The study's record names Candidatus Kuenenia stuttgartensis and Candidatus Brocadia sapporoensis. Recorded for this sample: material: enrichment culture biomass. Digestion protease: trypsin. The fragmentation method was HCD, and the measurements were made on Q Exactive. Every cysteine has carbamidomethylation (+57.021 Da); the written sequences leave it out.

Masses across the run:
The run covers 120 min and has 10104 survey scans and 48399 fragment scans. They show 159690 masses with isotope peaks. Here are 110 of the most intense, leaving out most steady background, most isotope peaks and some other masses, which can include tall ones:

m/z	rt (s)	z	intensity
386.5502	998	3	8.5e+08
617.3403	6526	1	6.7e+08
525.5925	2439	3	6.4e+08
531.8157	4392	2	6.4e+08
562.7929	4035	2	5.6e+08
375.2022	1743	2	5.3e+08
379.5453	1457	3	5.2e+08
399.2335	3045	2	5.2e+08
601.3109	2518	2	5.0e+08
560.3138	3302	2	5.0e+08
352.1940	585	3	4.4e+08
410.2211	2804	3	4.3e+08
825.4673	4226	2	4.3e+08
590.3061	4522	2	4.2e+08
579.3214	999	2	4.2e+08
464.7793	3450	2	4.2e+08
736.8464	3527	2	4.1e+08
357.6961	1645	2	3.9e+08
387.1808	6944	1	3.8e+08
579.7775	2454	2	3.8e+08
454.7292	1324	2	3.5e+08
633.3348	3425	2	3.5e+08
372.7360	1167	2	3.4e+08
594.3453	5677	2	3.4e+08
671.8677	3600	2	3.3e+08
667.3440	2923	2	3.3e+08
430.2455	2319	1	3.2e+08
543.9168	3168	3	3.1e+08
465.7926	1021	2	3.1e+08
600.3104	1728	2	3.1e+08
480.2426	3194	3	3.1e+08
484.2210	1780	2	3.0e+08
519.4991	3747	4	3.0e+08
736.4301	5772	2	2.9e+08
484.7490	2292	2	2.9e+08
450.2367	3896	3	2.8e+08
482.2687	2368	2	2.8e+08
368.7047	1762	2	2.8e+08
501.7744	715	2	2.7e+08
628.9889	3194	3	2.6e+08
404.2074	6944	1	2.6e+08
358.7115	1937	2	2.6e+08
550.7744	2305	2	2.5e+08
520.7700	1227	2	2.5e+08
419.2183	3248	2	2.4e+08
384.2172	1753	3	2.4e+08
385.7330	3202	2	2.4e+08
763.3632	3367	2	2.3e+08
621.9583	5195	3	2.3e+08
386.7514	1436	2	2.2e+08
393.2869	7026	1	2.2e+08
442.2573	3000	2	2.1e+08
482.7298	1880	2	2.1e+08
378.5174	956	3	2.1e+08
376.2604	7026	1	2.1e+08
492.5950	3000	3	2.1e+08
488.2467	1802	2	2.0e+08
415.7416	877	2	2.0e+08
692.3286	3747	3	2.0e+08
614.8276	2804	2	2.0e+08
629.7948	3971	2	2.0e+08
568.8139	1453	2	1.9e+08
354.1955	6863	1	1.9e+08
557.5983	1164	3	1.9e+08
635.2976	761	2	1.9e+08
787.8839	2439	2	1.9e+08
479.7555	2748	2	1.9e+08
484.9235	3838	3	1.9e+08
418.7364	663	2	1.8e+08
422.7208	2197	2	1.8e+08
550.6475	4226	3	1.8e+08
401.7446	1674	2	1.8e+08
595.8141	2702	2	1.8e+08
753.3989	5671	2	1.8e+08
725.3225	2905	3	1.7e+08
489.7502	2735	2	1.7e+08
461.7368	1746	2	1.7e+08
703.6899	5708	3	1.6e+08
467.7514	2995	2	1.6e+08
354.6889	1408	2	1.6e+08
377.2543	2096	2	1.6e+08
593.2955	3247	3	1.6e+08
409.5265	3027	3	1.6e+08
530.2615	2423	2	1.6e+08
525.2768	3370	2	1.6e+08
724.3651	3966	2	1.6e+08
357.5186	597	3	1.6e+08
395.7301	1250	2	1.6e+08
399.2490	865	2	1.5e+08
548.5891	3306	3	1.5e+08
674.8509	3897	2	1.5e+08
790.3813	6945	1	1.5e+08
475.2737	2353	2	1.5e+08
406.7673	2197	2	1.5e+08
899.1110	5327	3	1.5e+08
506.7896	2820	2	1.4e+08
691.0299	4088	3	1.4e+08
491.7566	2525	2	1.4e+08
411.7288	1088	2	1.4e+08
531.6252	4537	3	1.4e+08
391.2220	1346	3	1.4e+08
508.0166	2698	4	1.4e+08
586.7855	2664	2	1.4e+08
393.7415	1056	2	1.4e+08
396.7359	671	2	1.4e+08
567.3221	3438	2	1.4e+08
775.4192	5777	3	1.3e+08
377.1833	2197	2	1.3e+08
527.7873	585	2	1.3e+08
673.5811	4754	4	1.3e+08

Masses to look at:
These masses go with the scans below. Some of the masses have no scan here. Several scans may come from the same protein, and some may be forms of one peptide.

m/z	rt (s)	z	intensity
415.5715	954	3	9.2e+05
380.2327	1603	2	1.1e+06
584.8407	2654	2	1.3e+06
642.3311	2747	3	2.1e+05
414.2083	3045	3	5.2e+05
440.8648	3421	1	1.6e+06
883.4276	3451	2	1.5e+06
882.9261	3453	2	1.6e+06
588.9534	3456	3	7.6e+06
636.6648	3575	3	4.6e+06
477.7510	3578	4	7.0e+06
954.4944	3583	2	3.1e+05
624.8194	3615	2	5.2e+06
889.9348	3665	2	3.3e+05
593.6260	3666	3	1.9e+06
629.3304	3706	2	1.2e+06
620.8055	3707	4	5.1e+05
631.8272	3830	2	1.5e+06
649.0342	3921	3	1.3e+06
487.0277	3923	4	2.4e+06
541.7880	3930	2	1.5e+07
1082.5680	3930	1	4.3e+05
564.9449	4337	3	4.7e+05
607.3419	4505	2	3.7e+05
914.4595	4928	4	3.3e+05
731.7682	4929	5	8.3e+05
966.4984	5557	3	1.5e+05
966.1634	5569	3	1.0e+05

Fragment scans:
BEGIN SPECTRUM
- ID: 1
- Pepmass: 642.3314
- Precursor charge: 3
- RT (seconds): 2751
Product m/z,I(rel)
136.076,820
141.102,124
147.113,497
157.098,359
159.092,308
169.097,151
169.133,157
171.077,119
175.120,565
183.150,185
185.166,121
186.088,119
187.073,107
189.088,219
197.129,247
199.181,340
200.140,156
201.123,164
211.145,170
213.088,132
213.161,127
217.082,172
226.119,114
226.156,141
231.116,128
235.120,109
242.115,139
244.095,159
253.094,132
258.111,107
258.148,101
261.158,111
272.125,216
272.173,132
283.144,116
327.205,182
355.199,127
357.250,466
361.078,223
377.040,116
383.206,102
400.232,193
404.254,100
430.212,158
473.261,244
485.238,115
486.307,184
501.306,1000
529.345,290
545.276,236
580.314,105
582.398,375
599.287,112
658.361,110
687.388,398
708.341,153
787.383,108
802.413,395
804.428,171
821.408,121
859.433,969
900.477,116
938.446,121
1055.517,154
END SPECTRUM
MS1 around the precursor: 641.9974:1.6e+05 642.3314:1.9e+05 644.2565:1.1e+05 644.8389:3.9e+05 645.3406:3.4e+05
Marked peaks: -
Sequences that fit: no reliable match

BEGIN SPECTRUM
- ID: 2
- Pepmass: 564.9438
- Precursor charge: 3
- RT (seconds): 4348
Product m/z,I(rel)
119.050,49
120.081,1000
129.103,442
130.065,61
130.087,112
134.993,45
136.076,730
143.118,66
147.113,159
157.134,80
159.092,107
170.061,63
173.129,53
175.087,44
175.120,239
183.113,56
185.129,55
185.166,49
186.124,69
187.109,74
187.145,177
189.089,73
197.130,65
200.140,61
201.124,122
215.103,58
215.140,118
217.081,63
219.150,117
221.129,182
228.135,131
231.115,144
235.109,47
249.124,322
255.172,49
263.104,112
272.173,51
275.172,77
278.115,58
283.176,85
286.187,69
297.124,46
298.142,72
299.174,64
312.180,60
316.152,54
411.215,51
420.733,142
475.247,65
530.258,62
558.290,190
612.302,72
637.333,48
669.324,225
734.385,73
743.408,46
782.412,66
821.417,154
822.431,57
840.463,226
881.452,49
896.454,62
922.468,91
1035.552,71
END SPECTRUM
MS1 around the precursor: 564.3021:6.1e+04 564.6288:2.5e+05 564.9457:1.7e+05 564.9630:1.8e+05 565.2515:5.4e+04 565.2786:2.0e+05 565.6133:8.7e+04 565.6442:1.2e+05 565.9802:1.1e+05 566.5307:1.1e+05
Marked peaks: -
Sequences that fit: unassigned

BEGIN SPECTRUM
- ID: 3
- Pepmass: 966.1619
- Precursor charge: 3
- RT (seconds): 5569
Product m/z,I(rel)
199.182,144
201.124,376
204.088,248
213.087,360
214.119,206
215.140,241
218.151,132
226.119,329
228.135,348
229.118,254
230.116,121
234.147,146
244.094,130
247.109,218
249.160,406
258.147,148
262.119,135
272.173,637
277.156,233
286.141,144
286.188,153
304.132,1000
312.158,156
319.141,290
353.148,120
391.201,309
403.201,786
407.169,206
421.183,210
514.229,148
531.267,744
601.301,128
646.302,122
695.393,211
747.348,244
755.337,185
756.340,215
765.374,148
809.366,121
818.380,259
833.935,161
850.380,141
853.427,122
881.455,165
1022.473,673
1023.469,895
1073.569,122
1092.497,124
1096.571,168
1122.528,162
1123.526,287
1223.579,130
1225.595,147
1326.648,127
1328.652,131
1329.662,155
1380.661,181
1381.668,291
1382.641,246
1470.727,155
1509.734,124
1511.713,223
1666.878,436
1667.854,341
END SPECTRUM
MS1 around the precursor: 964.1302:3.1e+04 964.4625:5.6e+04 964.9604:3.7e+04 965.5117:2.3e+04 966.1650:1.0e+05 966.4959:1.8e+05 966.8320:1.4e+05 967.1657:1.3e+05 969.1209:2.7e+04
Marked peaks:
ion	m/z
y5	695.39
y7 +AD	881.46
y11	1328.65
y14 +PQL	1666.88
y14(2+)	833.94
b2 +YL	277.16
b3 +N	391.20
y2-17	286.19
b5-17	601.30
a2	249.16
y11 13C	1329.66
Sequences that fit:
* YLNVQVDSPDVPQLSFNVADTQYKR: medium, 80%

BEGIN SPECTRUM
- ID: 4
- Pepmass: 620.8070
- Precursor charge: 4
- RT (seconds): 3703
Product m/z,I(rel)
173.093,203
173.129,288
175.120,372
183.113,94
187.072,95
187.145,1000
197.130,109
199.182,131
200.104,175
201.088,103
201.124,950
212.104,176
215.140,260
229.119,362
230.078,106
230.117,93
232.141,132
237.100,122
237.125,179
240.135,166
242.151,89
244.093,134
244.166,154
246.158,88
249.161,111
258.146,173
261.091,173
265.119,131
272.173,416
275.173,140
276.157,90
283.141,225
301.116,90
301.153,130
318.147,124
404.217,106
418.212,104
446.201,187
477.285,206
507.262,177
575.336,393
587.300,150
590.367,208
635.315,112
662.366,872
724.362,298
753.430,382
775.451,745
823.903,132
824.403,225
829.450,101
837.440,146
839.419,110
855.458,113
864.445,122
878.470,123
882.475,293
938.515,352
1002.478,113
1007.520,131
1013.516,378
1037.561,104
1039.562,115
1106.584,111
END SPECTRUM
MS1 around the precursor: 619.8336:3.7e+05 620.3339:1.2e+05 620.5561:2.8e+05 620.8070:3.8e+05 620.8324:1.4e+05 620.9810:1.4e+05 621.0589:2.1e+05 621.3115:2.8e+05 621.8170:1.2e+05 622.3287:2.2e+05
Marked peaks:
ion	m/z
y2 +EK	276.16
b8	855.46
y2-18	258.15
b7-18	724.36
b8-18	837.44
Sequences that fit:
* KGGELEQLKNDAMYNHEFVEK at M+1: very low, 25%

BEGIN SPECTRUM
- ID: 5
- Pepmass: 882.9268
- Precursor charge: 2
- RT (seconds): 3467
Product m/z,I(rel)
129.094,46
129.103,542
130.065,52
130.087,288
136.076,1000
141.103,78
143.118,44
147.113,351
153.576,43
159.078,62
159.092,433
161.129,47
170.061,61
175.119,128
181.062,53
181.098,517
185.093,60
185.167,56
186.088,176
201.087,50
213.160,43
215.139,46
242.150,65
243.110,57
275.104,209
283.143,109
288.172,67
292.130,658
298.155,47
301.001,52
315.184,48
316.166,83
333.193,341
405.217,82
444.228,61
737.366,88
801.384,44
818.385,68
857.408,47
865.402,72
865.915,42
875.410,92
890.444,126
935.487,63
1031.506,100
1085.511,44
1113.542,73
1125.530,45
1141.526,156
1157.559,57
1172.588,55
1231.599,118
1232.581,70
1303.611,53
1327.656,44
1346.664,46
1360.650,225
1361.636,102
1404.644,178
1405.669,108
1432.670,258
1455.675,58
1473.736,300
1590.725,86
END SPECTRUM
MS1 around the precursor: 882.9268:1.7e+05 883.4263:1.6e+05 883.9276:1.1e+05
Marked peaks:
ion	m/z
y1 +K	147.11
y2 +W	333.19
y7	875.41
y8 +R	1031.51
y10 +AE	1231.60
y11 +E	1360.65
y12 +L	1473.74
y12(2+)	737.37
y13(2+) +Q	801.38
b2 +YQ	292.13
b3 +L	405.22
b7	890.44
b10 +PGQ	1172.59
b11 +M	1303.61
b12 +E	1432.67
y1-18	129.10
y1-17	130.09
y2-18	315.18
y2-17	316.17
y3-18	444.23
y7-18	857.41
b2-17	275.10
int GQ	186.09
int EA	201.09
int QL	242.15
int PGQ	283.14
imm. Y	136.08
imm. W	159.09
Sequences that fit:
* YQLEAERPGQMEWK: high, 99%

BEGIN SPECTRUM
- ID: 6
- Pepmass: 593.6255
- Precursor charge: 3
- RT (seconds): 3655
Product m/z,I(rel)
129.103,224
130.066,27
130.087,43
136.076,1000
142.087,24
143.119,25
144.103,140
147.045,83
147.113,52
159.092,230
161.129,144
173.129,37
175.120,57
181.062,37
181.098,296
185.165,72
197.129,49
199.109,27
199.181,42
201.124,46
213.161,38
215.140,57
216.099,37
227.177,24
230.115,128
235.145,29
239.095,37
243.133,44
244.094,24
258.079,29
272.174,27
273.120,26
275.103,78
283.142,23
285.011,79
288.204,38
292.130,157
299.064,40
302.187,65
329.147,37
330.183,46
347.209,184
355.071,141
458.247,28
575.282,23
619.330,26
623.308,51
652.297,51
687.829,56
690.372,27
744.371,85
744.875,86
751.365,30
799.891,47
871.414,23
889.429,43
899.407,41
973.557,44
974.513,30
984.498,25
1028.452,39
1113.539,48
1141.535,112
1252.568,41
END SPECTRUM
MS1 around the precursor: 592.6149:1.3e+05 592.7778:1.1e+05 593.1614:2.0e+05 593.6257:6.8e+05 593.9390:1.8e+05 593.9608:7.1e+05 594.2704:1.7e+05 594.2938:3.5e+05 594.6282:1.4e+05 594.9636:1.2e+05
Marked peaks: -
Sequences that fit: not identified

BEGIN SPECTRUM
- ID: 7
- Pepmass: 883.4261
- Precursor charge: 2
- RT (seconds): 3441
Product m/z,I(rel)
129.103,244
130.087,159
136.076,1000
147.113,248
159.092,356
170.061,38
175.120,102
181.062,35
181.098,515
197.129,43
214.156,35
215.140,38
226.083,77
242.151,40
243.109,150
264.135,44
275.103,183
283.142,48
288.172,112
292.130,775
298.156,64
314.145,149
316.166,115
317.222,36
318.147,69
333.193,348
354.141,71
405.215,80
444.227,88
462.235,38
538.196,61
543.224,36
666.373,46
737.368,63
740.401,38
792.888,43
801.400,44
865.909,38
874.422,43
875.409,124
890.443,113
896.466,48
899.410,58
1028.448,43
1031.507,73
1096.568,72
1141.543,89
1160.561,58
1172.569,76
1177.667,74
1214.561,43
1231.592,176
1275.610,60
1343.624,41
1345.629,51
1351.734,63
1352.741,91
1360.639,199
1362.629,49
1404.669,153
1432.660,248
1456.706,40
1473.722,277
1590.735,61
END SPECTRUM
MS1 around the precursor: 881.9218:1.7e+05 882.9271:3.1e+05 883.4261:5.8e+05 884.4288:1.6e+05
Marked peaks:
ion	m/z
y1 +K	147.11
y2 +W	333.19
y3 +E	462.24
y7	875.41
y8 +R	1031.51
y9 +E	1160.56
y10 +A	1231.59
y11 +E	1360.64
y12 +L	1473.72
y12(2+)	737.37
y13(2+) +Q	801.40
b2 +YQ	292.13
b3 +L	405.22
b7	890.44
b10 +PGQ	1172.57
b12 +ME	1432.66
y1-18	129.10
y1-17	130.09
y2-17	316.17
y3-18	444.23
y10-17	1214.56
y11-17	1343.62
y12-17	1456.71
y13-17(2+)	792.89
b2-17	275.10
a2	264.14
a12	1404.67
parent-17(2+)	874.42
int QL-28	214.16
int QL	242.15
int PGQ	283.14
int PGQME	543.22
imm. Y	136.08
imm. W	159.09
Sequences that fit:
* YQLEAERPGQMEWK at M+1: high, 99%

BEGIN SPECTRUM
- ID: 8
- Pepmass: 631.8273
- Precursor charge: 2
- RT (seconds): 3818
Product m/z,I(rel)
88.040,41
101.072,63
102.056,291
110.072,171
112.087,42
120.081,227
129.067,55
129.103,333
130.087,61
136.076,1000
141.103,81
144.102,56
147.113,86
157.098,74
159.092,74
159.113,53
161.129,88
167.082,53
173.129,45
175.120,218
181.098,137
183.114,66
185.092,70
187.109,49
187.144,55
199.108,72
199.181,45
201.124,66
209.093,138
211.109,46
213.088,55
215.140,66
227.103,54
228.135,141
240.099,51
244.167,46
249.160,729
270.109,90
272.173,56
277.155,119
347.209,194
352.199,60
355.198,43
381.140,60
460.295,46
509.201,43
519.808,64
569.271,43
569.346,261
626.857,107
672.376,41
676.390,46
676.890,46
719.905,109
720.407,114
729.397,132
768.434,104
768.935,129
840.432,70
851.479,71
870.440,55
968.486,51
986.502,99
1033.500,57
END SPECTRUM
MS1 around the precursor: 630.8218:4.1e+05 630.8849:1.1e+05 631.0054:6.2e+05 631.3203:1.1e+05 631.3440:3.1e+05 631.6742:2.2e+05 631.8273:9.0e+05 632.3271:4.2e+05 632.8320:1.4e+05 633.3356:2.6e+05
Marked peaks: -
Sequences that fit: unknown

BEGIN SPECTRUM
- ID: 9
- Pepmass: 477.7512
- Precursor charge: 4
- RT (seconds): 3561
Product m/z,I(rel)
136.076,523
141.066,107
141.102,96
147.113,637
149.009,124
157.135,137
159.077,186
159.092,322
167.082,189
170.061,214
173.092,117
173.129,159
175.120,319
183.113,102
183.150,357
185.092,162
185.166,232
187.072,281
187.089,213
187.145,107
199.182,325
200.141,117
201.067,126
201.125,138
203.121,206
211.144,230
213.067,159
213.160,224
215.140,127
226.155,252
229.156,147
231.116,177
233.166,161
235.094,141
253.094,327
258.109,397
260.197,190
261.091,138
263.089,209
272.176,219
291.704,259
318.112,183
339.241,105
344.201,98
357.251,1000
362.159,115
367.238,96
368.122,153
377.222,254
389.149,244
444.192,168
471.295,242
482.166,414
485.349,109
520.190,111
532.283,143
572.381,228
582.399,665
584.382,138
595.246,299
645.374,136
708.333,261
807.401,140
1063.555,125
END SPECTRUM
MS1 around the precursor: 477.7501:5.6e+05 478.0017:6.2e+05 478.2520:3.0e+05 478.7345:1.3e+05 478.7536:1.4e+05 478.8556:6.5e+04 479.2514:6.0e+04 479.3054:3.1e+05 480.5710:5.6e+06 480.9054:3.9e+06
Marked peaks:
ion	m/z
y1 +K	147.11
y2 +L	260.20
y3 +P	357.25
y4 +K	485.35
y5 +P	582.40
y5(2+)	291.70
y9	1063.56
y9(2+)	532.28
b3 +AGE	258.11
b4 +M	389.15
b5 +M	520.19
y3-18	339.24
int GEM	318.11
int MVL	344.20
int MMV	362.16
int DHD	368.12
int NDHD	482.17
Sequences that fit:
* AGEMMVLINDHDPKPLK: high, 99%

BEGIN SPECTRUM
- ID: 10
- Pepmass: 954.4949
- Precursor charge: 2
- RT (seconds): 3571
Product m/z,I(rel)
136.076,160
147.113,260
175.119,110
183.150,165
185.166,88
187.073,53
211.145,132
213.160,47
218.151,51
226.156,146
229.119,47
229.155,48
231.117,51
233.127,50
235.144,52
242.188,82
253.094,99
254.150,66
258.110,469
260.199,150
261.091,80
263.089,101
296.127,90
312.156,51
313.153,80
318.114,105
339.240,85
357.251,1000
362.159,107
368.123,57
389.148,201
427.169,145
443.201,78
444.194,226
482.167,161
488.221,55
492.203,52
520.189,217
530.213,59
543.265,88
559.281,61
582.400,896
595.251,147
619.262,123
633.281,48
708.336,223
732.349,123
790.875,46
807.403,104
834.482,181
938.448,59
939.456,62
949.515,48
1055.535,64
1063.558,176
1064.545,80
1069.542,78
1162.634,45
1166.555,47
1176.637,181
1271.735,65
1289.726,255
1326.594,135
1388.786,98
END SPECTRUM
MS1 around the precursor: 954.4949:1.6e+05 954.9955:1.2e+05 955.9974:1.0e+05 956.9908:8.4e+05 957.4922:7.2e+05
The same neutral mass as scan 9, at another charge and at about the same time. The peaks in common include that scan's b3, b4, b5, y1, y2, y3, y5 and y9.
Marked peaks:
ion	m/z
y1 +K	147.11
y2 +L	260.20
y3 +P	357.25
y5 +PK	582.40
y7 +HD	834.48
y8 +D	949.52
y9 +N	1063.56
y10 +I	1176.64
y11 +L	1289.73
y12 +V	1388.79
b3 +AGE	258.11
b4 +M	389.15
b5 +M	520.19
b6 +V	619.26
b7 +L	732.35
b12	1326.59
y2-18	242.19
y3-18	339.24
y11-18	1271.74
int PL-28	183.15
int VL-28	185.17
int GE	187.07
int PL	211.15
int VL	213.16
int PK	226.16
int MV	231.12
int DH	253.09
int EM	261.09
int MM	263.09
int GEM	318.11
int MMV	362.16
int DHD	368.12
int NDHD	482.17
Sequences that fit:
* AGEMMVLINDHDPKPLK: high, 99%

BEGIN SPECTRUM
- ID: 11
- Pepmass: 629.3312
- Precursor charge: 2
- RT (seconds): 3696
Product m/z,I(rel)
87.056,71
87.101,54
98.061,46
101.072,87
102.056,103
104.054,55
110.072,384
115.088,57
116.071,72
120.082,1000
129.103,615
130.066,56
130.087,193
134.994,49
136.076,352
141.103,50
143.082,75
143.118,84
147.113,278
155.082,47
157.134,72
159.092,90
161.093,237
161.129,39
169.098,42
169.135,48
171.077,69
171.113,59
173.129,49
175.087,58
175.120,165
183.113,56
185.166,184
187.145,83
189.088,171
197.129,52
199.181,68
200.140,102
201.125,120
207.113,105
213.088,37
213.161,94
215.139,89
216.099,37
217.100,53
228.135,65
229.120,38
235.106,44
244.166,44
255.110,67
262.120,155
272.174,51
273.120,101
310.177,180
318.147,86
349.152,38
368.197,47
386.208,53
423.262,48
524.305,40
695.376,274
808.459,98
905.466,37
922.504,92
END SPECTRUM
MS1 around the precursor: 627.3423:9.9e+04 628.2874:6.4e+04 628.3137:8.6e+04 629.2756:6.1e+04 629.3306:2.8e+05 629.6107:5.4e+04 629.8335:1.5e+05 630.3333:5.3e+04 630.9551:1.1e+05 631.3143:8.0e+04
Marked peaks:
ion	m/z
y1 +K	147.11
y2 +Y	310.18
y3 +L	423.26
y4 +T	524.31
y6 +GN	695.38
y7 +I	808.46
y8 +N	922.50
b2 +TS	189.09
y1-18	129.10
y1-17	130.09
b2-18	171.08
b3-18	318.15
a2	161.09
int IG-28	143.12
int IG	171.11
int TL-28	187.15
int TL-18	197.13
int NI-28	200.14
int TL	215.14
int NT	216.10
int NI	228.14
int GNT-18	255.11
int FN	262.12
int GNT	273.12
int SFN	349.15
int IGNT	386.21
imm. N	87.06
imm. F	120.08
imm. Y	136.08
Sequences that fit:
* TSFNIGNTLYK: high, 99%

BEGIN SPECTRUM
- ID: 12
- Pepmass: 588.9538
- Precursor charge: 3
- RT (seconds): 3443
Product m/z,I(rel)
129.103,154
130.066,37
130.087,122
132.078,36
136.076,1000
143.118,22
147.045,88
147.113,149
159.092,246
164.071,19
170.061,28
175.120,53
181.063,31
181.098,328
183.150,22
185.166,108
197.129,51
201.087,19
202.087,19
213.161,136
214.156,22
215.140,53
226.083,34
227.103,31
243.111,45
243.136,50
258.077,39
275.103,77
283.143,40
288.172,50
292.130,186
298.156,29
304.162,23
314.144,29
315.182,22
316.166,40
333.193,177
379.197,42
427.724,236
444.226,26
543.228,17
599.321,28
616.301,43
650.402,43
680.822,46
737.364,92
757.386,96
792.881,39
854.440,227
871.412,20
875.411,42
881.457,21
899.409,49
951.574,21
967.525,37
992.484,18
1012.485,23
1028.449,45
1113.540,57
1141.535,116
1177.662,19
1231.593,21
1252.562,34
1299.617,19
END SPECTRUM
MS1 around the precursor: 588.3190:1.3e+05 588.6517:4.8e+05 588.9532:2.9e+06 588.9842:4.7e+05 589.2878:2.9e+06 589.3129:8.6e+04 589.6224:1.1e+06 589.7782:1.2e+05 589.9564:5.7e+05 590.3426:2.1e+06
Same neutral mass as scan 5, in a different charge state and at about the same time. Recurring here: that scan's b2, y1, y2, y7, y10 and y12(2+).
Marked peaks:
ion	m/z
y1 +K	147.11
y2 +W	333.19
y7	875.41
y10 +AER	1231.59
y10(2+)	616.30
y11(2+) +E	680.82
y12(2+) +L	737.36
b2 +YQ	292.13
y1-18	129.10
y1-17	130.09
y2-18	315.18
y2-17	316.17
y3-18	444.23
y13-17(2+)	792.88
b2-17	275.10
int EA	201.09
int LE-28	215.14
int LE	243.14
int PGQ	283.14
int PGQME	543.23
imm. Y	136.08
imm. W	159.09
Sequences that fit:
* YQLEAERPGQMEWK: fairly high, 90%

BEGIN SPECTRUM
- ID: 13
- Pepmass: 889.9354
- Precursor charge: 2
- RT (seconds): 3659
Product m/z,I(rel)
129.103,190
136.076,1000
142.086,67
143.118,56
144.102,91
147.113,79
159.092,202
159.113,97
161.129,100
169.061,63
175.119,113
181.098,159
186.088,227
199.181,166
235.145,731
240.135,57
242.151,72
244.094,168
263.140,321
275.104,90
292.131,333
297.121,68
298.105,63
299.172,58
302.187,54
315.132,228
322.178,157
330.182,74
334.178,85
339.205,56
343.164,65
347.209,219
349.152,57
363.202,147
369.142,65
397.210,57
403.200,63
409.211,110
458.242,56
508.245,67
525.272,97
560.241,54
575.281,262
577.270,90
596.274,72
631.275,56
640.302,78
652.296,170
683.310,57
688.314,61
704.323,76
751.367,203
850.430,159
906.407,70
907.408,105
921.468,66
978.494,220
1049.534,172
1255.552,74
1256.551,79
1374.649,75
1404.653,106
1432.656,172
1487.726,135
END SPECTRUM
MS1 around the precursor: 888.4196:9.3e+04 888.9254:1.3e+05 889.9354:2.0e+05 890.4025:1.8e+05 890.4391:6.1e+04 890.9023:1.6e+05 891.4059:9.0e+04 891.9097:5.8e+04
Marked peaks: -
Sequences that fit: unknown

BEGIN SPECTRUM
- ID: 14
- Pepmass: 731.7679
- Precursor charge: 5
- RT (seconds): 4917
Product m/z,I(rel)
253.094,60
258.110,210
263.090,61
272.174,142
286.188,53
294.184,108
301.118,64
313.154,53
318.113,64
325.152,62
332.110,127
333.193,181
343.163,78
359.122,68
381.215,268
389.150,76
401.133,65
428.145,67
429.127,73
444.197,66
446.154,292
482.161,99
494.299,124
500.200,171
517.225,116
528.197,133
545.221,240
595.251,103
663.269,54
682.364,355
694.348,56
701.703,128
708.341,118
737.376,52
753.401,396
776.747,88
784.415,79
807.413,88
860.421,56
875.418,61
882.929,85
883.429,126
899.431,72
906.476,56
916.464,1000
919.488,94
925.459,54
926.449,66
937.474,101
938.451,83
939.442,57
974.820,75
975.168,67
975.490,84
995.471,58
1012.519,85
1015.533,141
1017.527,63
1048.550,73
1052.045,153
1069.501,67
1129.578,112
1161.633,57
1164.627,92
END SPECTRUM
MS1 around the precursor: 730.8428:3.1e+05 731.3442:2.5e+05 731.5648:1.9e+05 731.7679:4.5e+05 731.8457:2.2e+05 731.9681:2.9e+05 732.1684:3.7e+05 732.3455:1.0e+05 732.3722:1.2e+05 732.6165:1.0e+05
Marked peaks:
ion	m/z
y2 +WK	333.19
y7	875.42
y12(2+)	737.38
y14(2+) +YQ	882.93
y17(2+) +PLK	1052.05
y17(3+)	701.70
y19(2+) +PK	1164.63
y19(3+)	776.75
y24(3+)	974.82
y25(3+) +L	1012.52
b3 +AGE	258.11
b4 +M	389.15
y15-17(2+)	938.45
y14(2+) 13C	883.43
Sequences that fit:
* AGEMMVLINDHDPKPLKYQLEAERPGQMEWK at M+1: fairly high, 85%
* AGEMMVLIN[Deamidated]DHDPKPLKYQLEAERPGQMEWK: very low, 5%

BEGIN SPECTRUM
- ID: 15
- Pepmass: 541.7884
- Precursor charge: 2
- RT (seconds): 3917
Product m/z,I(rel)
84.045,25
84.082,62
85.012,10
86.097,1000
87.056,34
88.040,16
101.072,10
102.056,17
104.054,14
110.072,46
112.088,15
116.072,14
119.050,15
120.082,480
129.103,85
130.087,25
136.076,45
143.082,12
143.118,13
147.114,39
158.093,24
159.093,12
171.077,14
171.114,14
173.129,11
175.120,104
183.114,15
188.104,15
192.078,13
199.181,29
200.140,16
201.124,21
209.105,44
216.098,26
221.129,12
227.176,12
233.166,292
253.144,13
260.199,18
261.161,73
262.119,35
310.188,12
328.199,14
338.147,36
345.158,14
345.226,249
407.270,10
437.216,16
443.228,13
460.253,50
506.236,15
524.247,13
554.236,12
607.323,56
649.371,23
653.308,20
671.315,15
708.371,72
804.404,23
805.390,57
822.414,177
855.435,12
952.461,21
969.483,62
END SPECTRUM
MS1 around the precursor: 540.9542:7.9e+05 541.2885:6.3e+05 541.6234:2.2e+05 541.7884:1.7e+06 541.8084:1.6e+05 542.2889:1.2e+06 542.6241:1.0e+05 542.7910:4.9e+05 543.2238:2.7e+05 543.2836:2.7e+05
Marked peaks:
ion	m/z
y1 +R	175.12
y3 +GL	345.23
y4 +D	460.25
y5 +F	607.32
y6 +T	708.37
y7 +N	822.41
y8 +F	969.48
b2 +IF	261.16
y1-17	158.09
y3-17	328.20
y4-17	443.23
y7-18	804.40
y7-17	805.39
y8-17	952.46
a2	233.17
int GL-28	143.12
int GL	171.11
int NT-28	188.10
int NT	216.10
int FN	262.12
imm. L/I	86.10
imm. N	87.06
imm. D	88.04
imm. R-17	112.09
imm. F	120.08
Sequences that fit:
* IFNTFDGLR: high, 99%
Probably co-isolated: AHEVSFISTGGGAFLK/3 at m/z 540.96, with y1 147.11, b2 209.11, y2 260.20, b3 338.15, y3 407.27, b4 437.22, b5 524.25, y7 649.37, b6 671.32

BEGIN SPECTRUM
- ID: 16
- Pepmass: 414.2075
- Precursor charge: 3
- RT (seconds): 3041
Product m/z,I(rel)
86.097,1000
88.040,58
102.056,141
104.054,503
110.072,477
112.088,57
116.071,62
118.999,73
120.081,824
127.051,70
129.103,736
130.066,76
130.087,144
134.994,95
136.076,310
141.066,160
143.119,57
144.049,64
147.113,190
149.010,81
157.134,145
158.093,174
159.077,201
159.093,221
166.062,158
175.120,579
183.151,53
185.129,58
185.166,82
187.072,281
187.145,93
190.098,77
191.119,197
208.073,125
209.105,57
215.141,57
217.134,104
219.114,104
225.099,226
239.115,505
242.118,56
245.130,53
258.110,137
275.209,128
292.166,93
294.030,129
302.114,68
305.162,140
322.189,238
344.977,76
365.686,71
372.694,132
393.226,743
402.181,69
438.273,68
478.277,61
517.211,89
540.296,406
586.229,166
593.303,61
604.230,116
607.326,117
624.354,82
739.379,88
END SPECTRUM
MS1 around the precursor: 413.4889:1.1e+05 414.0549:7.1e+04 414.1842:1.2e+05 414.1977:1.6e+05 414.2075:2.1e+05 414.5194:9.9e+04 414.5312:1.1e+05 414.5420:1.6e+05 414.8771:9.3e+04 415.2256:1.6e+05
Marked peaks:
ion	m/z
y1 +K	147.11
y2 +K	275.21
y3 +Y	438.27
y4 +W	624.35
y5 +D	739.38
y1-18	129.10
y1-17	130.09
y4-17	607.33
int GEA	258.11
imm. L/I	86.10
imm. D	88.04
imm. E	102.06
imm. M	104.05
imm. Y	136.08
imm. W	159.09
Sequences that fit:
* MGEALDWYKK: high, 99%

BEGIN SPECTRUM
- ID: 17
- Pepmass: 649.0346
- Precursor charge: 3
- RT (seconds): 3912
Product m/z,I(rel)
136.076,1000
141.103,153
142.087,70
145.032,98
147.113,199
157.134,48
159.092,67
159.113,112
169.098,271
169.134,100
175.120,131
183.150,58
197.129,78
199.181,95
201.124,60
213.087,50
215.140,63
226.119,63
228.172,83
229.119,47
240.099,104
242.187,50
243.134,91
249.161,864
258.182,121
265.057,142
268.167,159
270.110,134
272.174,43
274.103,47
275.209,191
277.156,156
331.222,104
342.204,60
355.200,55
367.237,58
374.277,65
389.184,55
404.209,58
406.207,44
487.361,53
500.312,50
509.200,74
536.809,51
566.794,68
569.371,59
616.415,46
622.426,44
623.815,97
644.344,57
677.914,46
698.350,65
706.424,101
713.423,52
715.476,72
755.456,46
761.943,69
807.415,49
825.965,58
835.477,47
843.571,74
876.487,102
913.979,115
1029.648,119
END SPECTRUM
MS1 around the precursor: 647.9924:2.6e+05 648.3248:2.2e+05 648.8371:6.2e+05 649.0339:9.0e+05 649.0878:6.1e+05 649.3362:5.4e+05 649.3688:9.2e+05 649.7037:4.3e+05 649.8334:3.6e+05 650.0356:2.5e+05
Marked peaks:
ion	m/z
y1 +K	147.11
y2 +K	275.21
y3 +V	374.28
y4 +I	487.36
y6 +VE	715.48
y7 +K	843.57
y8 +W	1029.65
y11(2+) +PDI	677.91
y12(2+) +G	706.42
b2 +YI	277.16
y2-17	258.18
y13-17(2+)	761.94
y14-18(2+)	825.97
a2	249.16
int DI-28	201.12
int PD	213.09
int IE-28	215.14
int KV	228.17
int DI	229.12
int IE	243.13
int GPD	270.11
int VEI	342.20
imm. Y	136.08
imm. W	159.09
Sequences that fit:
* YIEQGPDIWKVEIVKK: high, 99%

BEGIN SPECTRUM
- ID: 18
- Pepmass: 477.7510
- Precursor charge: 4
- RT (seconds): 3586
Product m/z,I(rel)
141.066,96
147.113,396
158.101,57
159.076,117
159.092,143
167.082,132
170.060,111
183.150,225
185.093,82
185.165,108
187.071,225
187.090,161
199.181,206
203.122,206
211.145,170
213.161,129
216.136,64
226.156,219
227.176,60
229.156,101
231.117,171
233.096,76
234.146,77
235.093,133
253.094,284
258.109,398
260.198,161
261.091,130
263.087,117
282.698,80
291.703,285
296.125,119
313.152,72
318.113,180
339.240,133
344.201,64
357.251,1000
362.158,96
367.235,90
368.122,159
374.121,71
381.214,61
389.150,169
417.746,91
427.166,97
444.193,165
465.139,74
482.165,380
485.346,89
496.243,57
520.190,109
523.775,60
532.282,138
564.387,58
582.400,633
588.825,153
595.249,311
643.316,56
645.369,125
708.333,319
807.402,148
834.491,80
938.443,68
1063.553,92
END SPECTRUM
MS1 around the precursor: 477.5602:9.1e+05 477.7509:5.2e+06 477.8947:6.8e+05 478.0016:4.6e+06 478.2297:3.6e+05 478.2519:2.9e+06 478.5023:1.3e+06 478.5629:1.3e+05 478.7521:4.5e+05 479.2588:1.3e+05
The same neutral mass as scan 10, in a different charge state and at about the same time. The peaks in common include that scan's b4, b5, y1, y2, y3, y5, y7 and y9.
Marked peaks:
ion	m/z
y1 +K	147.11
y2 +L	260.20
y3 +P	357.25
y4 +K	485.35
y5 +P	582.40
y5(2+)	291.70
y7 +HD	834.49
y7(2+)	417.75
y9 +ND	1063.55
y9(2+)	532.28
y10(2+) +I	588.83
y11(2+) +L	645.37
b3 +AGE	258.11
b4 +M	389.15
b5 +M	520.19
y3-18	339.24
int GEM	318.11
int MVL	344.20
int MMV	362.16
int DHD	368.12
int NDHD	482.17
Sequences that fit:
* AGEMMVLINDHDPKPLK: high, 99%

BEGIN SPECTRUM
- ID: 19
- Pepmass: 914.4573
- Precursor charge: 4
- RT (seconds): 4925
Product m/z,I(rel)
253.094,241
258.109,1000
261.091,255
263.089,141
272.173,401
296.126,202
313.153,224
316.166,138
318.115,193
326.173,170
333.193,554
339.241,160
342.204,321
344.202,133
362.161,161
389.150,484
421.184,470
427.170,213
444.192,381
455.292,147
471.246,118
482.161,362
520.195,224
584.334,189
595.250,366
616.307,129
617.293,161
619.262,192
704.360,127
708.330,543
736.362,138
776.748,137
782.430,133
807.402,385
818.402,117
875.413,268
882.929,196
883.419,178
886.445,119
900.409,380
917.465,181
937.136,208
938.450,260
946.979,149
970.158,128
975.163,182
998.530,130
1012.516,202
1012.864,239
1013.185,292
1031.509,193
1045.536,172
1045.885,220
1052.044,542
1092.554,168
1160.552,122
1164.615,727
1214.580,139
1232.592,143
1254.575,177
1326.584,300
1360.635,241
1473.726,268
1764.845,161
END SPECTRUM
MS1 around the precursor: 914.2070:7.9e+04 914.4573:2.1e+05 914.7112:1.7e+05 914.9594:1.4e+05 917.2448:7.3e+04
Marked peaks:
ion	m/z
y2 +WK	333.19
y7	875.41
y8 +R	1031.51
y9 +E	1160.55
y10(2+) +A	616.31
y11 +E	1360.64
y12 +L	1473.73
y14 +YQ	1764.85
y14(2+)	882.93
y15(2+) +K	946.98
y17(2+) +PL	1052.04
y19(2+) +PK	1164.62
y19(3+)	776.75
y23(3+)	937.14
y25(3+) +LI	1012.52
y26(3+) +V	1045.54
b3 +AGE	258.11
b4 +M	389.15
b5 +M	520.20
b6 +V	619.26
b12	1326.58
y2-17	316.17
y10-17	1214.58
y15-17(2+)	938.45
int DH	253.09
int EM	261.09
int MM	263.09
int GEM	318.12
int KPL	339.24
int MVL	344.20
int MMV	362.16
Sequences that fit:
* AGEMMVLINDHDPKPLKYQLEAERPGQMEWK at M+1: fairly high, 95%

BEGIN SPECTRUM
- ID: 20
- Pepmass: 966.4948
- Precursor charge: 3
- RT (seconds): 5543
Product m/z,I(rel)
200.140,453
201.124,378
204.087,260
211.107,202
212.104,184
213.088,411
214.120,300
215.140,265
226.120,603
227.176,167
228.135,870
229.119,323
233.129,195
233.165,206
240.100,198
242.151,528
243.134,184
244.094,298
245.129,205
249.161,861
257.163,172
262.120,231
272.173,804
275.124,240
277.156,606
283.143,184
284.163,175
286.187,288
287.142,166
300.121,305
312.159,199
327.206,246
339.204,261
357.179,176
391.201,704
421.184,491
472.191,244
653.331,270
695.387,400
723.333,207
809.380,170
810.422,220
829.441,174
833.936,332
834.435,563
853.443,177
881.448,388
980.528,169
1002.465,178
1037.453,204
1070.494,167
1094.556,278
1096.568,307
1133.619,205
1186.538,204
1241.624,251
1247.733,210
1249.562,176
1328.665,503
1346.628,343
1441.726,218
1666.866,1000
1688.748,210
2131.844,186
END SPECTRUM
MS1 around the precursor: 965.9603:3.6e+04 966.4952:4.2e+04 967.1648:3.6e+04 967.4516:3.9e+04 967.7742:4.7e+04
Marked peaks:
ion	m/z
y5	695.39
y6 +D	810.42
y7 +A	881.45
y8 +V	980.53
y9 +N	1094.56
y10 +F	1241.62
y11 +S	1328.67
y12 +L	1441.73
y14 +PQ	1666.87
y14(2+)	833.94
b2 +YL	277.16
b3 +N	391.20
y2-17	286.19
a2	249.16
int DSP	300.12
int PDV	312.16
int LNV	327.21
int PQL	339.20
y14(2+) 13C	834.44
Sequences that fit:
* YLNVQVDSPDVPQLSFNVADTQYKR at M+1: fairly high, 90%

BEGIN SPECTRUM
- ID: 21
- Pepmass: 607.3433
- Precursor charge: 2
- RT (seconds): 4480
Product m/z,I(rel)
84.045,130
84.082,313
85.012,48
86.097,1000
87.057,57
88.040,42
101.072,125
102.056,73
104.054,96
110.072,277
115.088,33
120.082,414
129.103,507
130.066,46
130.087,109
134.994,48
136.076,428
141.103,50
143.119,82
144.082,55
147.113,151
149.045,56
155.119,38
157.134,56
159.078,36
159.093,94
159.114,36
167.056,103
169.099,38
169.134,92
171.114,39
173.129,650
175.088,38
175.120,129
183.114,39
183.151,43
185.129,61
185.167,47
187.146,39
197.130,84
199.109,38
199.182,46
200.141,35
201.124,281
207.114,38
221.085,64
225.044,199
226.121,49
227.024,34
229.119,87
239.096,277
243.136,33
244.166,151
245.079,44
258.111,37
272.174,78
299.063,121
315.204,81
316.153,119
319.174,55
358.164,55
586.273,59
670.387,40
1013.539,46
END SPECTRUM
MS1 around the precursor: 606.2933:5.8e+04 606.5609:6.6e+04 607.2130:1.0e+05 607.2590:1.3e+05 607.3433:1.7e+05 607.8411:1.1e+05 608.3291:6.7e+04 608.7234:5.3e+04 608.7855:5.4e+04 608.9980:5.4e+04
Marked peaks:
ion	m/z
y1 +K	147.11
y2 +P	244.17
y3 +A	315.20
b2 +TV	201.12
b3 +D	316.15
y1-18	129.10
y1-17	130.09
b2-18	183.11
a2	173.13
int IDE	358.16
imm. E-18	84.05
imm. K-17	84.08
imm. L/I	86.10
imm. D	88.04
imm. E	102.06
Sequences that fit:
* TVDIIDEIAPK: high, 99%

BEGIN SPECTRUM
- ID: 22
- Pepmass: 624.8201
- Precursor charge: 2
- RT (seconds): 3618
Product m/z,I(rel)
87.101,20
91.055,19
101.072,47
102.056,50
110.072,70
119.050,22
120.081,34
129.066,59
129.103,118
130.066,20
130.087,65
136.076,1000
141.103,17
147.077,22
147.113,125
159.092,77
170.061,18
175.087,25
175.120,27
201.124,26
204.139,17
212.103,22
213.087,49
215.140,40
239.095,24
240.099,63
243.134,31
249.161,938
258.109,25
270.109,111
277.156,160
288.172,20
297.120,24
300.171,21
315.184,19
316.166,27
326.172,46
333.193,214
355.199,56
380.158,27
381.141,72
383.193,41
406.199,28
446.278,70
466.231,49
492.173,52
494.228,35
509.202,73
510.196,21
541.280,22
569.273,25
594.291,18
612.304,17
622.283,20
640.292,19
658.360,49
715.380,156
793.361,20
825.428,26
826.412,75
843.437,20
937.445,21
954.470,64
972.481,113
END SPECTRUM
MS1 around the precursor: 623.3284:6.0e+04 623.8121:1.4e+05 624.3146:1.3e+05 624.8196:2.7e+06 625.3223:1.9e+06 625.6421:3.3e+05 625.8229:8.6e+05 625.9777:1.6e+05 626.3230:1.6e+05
Relative to scan 17, the neutral mass is about 696.46 Da lighter. Shared peaks include scan 17's b2 and y1. Shifted by that mass: that scan's y8 to 333.19 (y2 here).
Marked peaks:
ion	m/z
y1 +K	147.11
y2 +W	333.19
y3 +I	446.28
y5 +PD	658.36
y6 +G	715.38
y7 +Q	843.44
y8 +E	972.48
b2 +YI	277.16
b3 +E	406.20
y1-18	129.10
y1-17	130.09
y2-18	315.18
y2-17	316.17
y7-18	825.43
y7-17	826.41
y8-18	954.47
a2	249.16
int PD	213.09
int IE-28	215.14
int EQ-18	240.10
int IE	243.13
int EQ	258.11
int GPD	270.11
int IW	300.17
int PDI	326.17
int GPDI	383.19
imm. Q	101.07
imm. E	102.06
imm. Y	136.08
imm. W	159.09
Sequences that fit:
* YIEQGPDIWK: high, 99%

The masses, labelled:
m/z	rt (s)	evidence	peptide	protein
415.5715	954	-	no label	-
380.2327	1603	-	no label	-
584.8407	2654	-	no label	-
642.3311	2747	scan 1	no label	-
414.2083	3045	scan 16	MGEALDWYKK	Uncharacterized protein (A0A2C9CBY3)
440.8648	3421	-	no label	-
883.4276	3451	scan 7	YQLEAERPGQMEWK at M+1	DUF2249 domain-containing protein (Q1Q7J2)
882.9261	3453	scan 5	YQLEAERPGQMEWK	DUF2249 domain-containing protein (Q1Q7J2)
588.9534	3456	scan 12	YQLEAERPGQMEWK	DUF2249 domain-containing protein (Q1Q7J2)
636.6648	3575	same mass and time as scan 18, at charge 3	AGEMMVLINDHDPKPLK	DUF2249 domain-containing protein (Q1Q7J2)
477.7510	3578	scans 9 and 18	AGEMMVLINDHDPKPLK	DUF2249 domain-containing protein (Q1Q7J2)
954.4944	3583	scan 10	AGEMMVLINDHDPKPLK	DUF2249 domain-containing protein (Q1Q7J2)
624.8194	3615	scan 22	YIEQGPDIWK	DUF2249 domain-containing protein (Q1Q7J2)
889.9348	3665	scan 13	no label	-
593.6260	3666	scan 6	no label	-
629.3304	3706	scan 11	TSFNIGNTLYK	Uncharacterized protein (A0A2C9CBY3)
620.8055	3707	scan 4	KGGELEQLKNDAMYNHEFVEK at M+1 (only a guess)	Uncharacterized protein (A0A2C9CBY3), if the peptide is right
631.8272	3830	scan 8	no label	-
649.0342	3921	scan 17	YIEQGPDIWKVEIVKK	DUF2249 domain-containing protein (Q1Q7J2)
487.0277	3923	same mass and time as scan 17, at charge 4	YIEQGPDIWKVEIVKK	DUF2249 domain-containing protein (Q1Q7J2)
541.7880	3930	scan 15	IFNTFDGLR	DUF2249 domain-containing protein (Q1Q7J2)
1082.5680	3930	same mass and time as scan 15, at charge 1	IFNTFDGLR	DUF2249 domain-containing protein (Q1Q7J2)
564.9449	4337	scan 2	no label	-
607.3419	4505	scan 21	TVDIIDEIAPK	Uncharacterized protein (A0A2C9CBY3)
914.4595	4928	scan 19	AGEMMVLINDHDPKPLKYQLEAERPGQMEWK at M+1	DUF2249 domain-containing protein (Q1Q7J2)
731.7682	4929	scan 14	AGEMMVLINDHDPKPLKYQLEAERPGQMEWK at M+1	DUF2249 domain-containing protein (Q1Q7J2)
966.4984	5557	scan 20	YLNVQVDSPDVPQLSFNVADTQYKR at M+1	Uncharacterized protein (A0A2C9CBY3)
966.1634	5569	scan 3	YLNVQVDSPDVPQLSFNVADTQYKR (uncertain)	Uncharacterized protein (A0A2C9CBY3), if the peptide is right

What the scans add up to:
- Scans 5, 7, 9, 10, 12, 14, 15, 17, 18, 19 and 22: 6 peptides of DUF2249 domain-containing protein (KsCSTR_40840, Q1Q7J2, Kuenenia stuttgartiensis). These scans cover residues 23-78 of its 78 residues.
- Scans 11, 16, 20 and 21: 4 peptides of Uncharacterized protein (KSMBR1_0710, A0A2C9CBY3, Kuenenia stuttgartiensis). These scans cover residues 44-68, 93-103 and 107-127 of its 293 residues. Scans 3 and 4 may belong here too.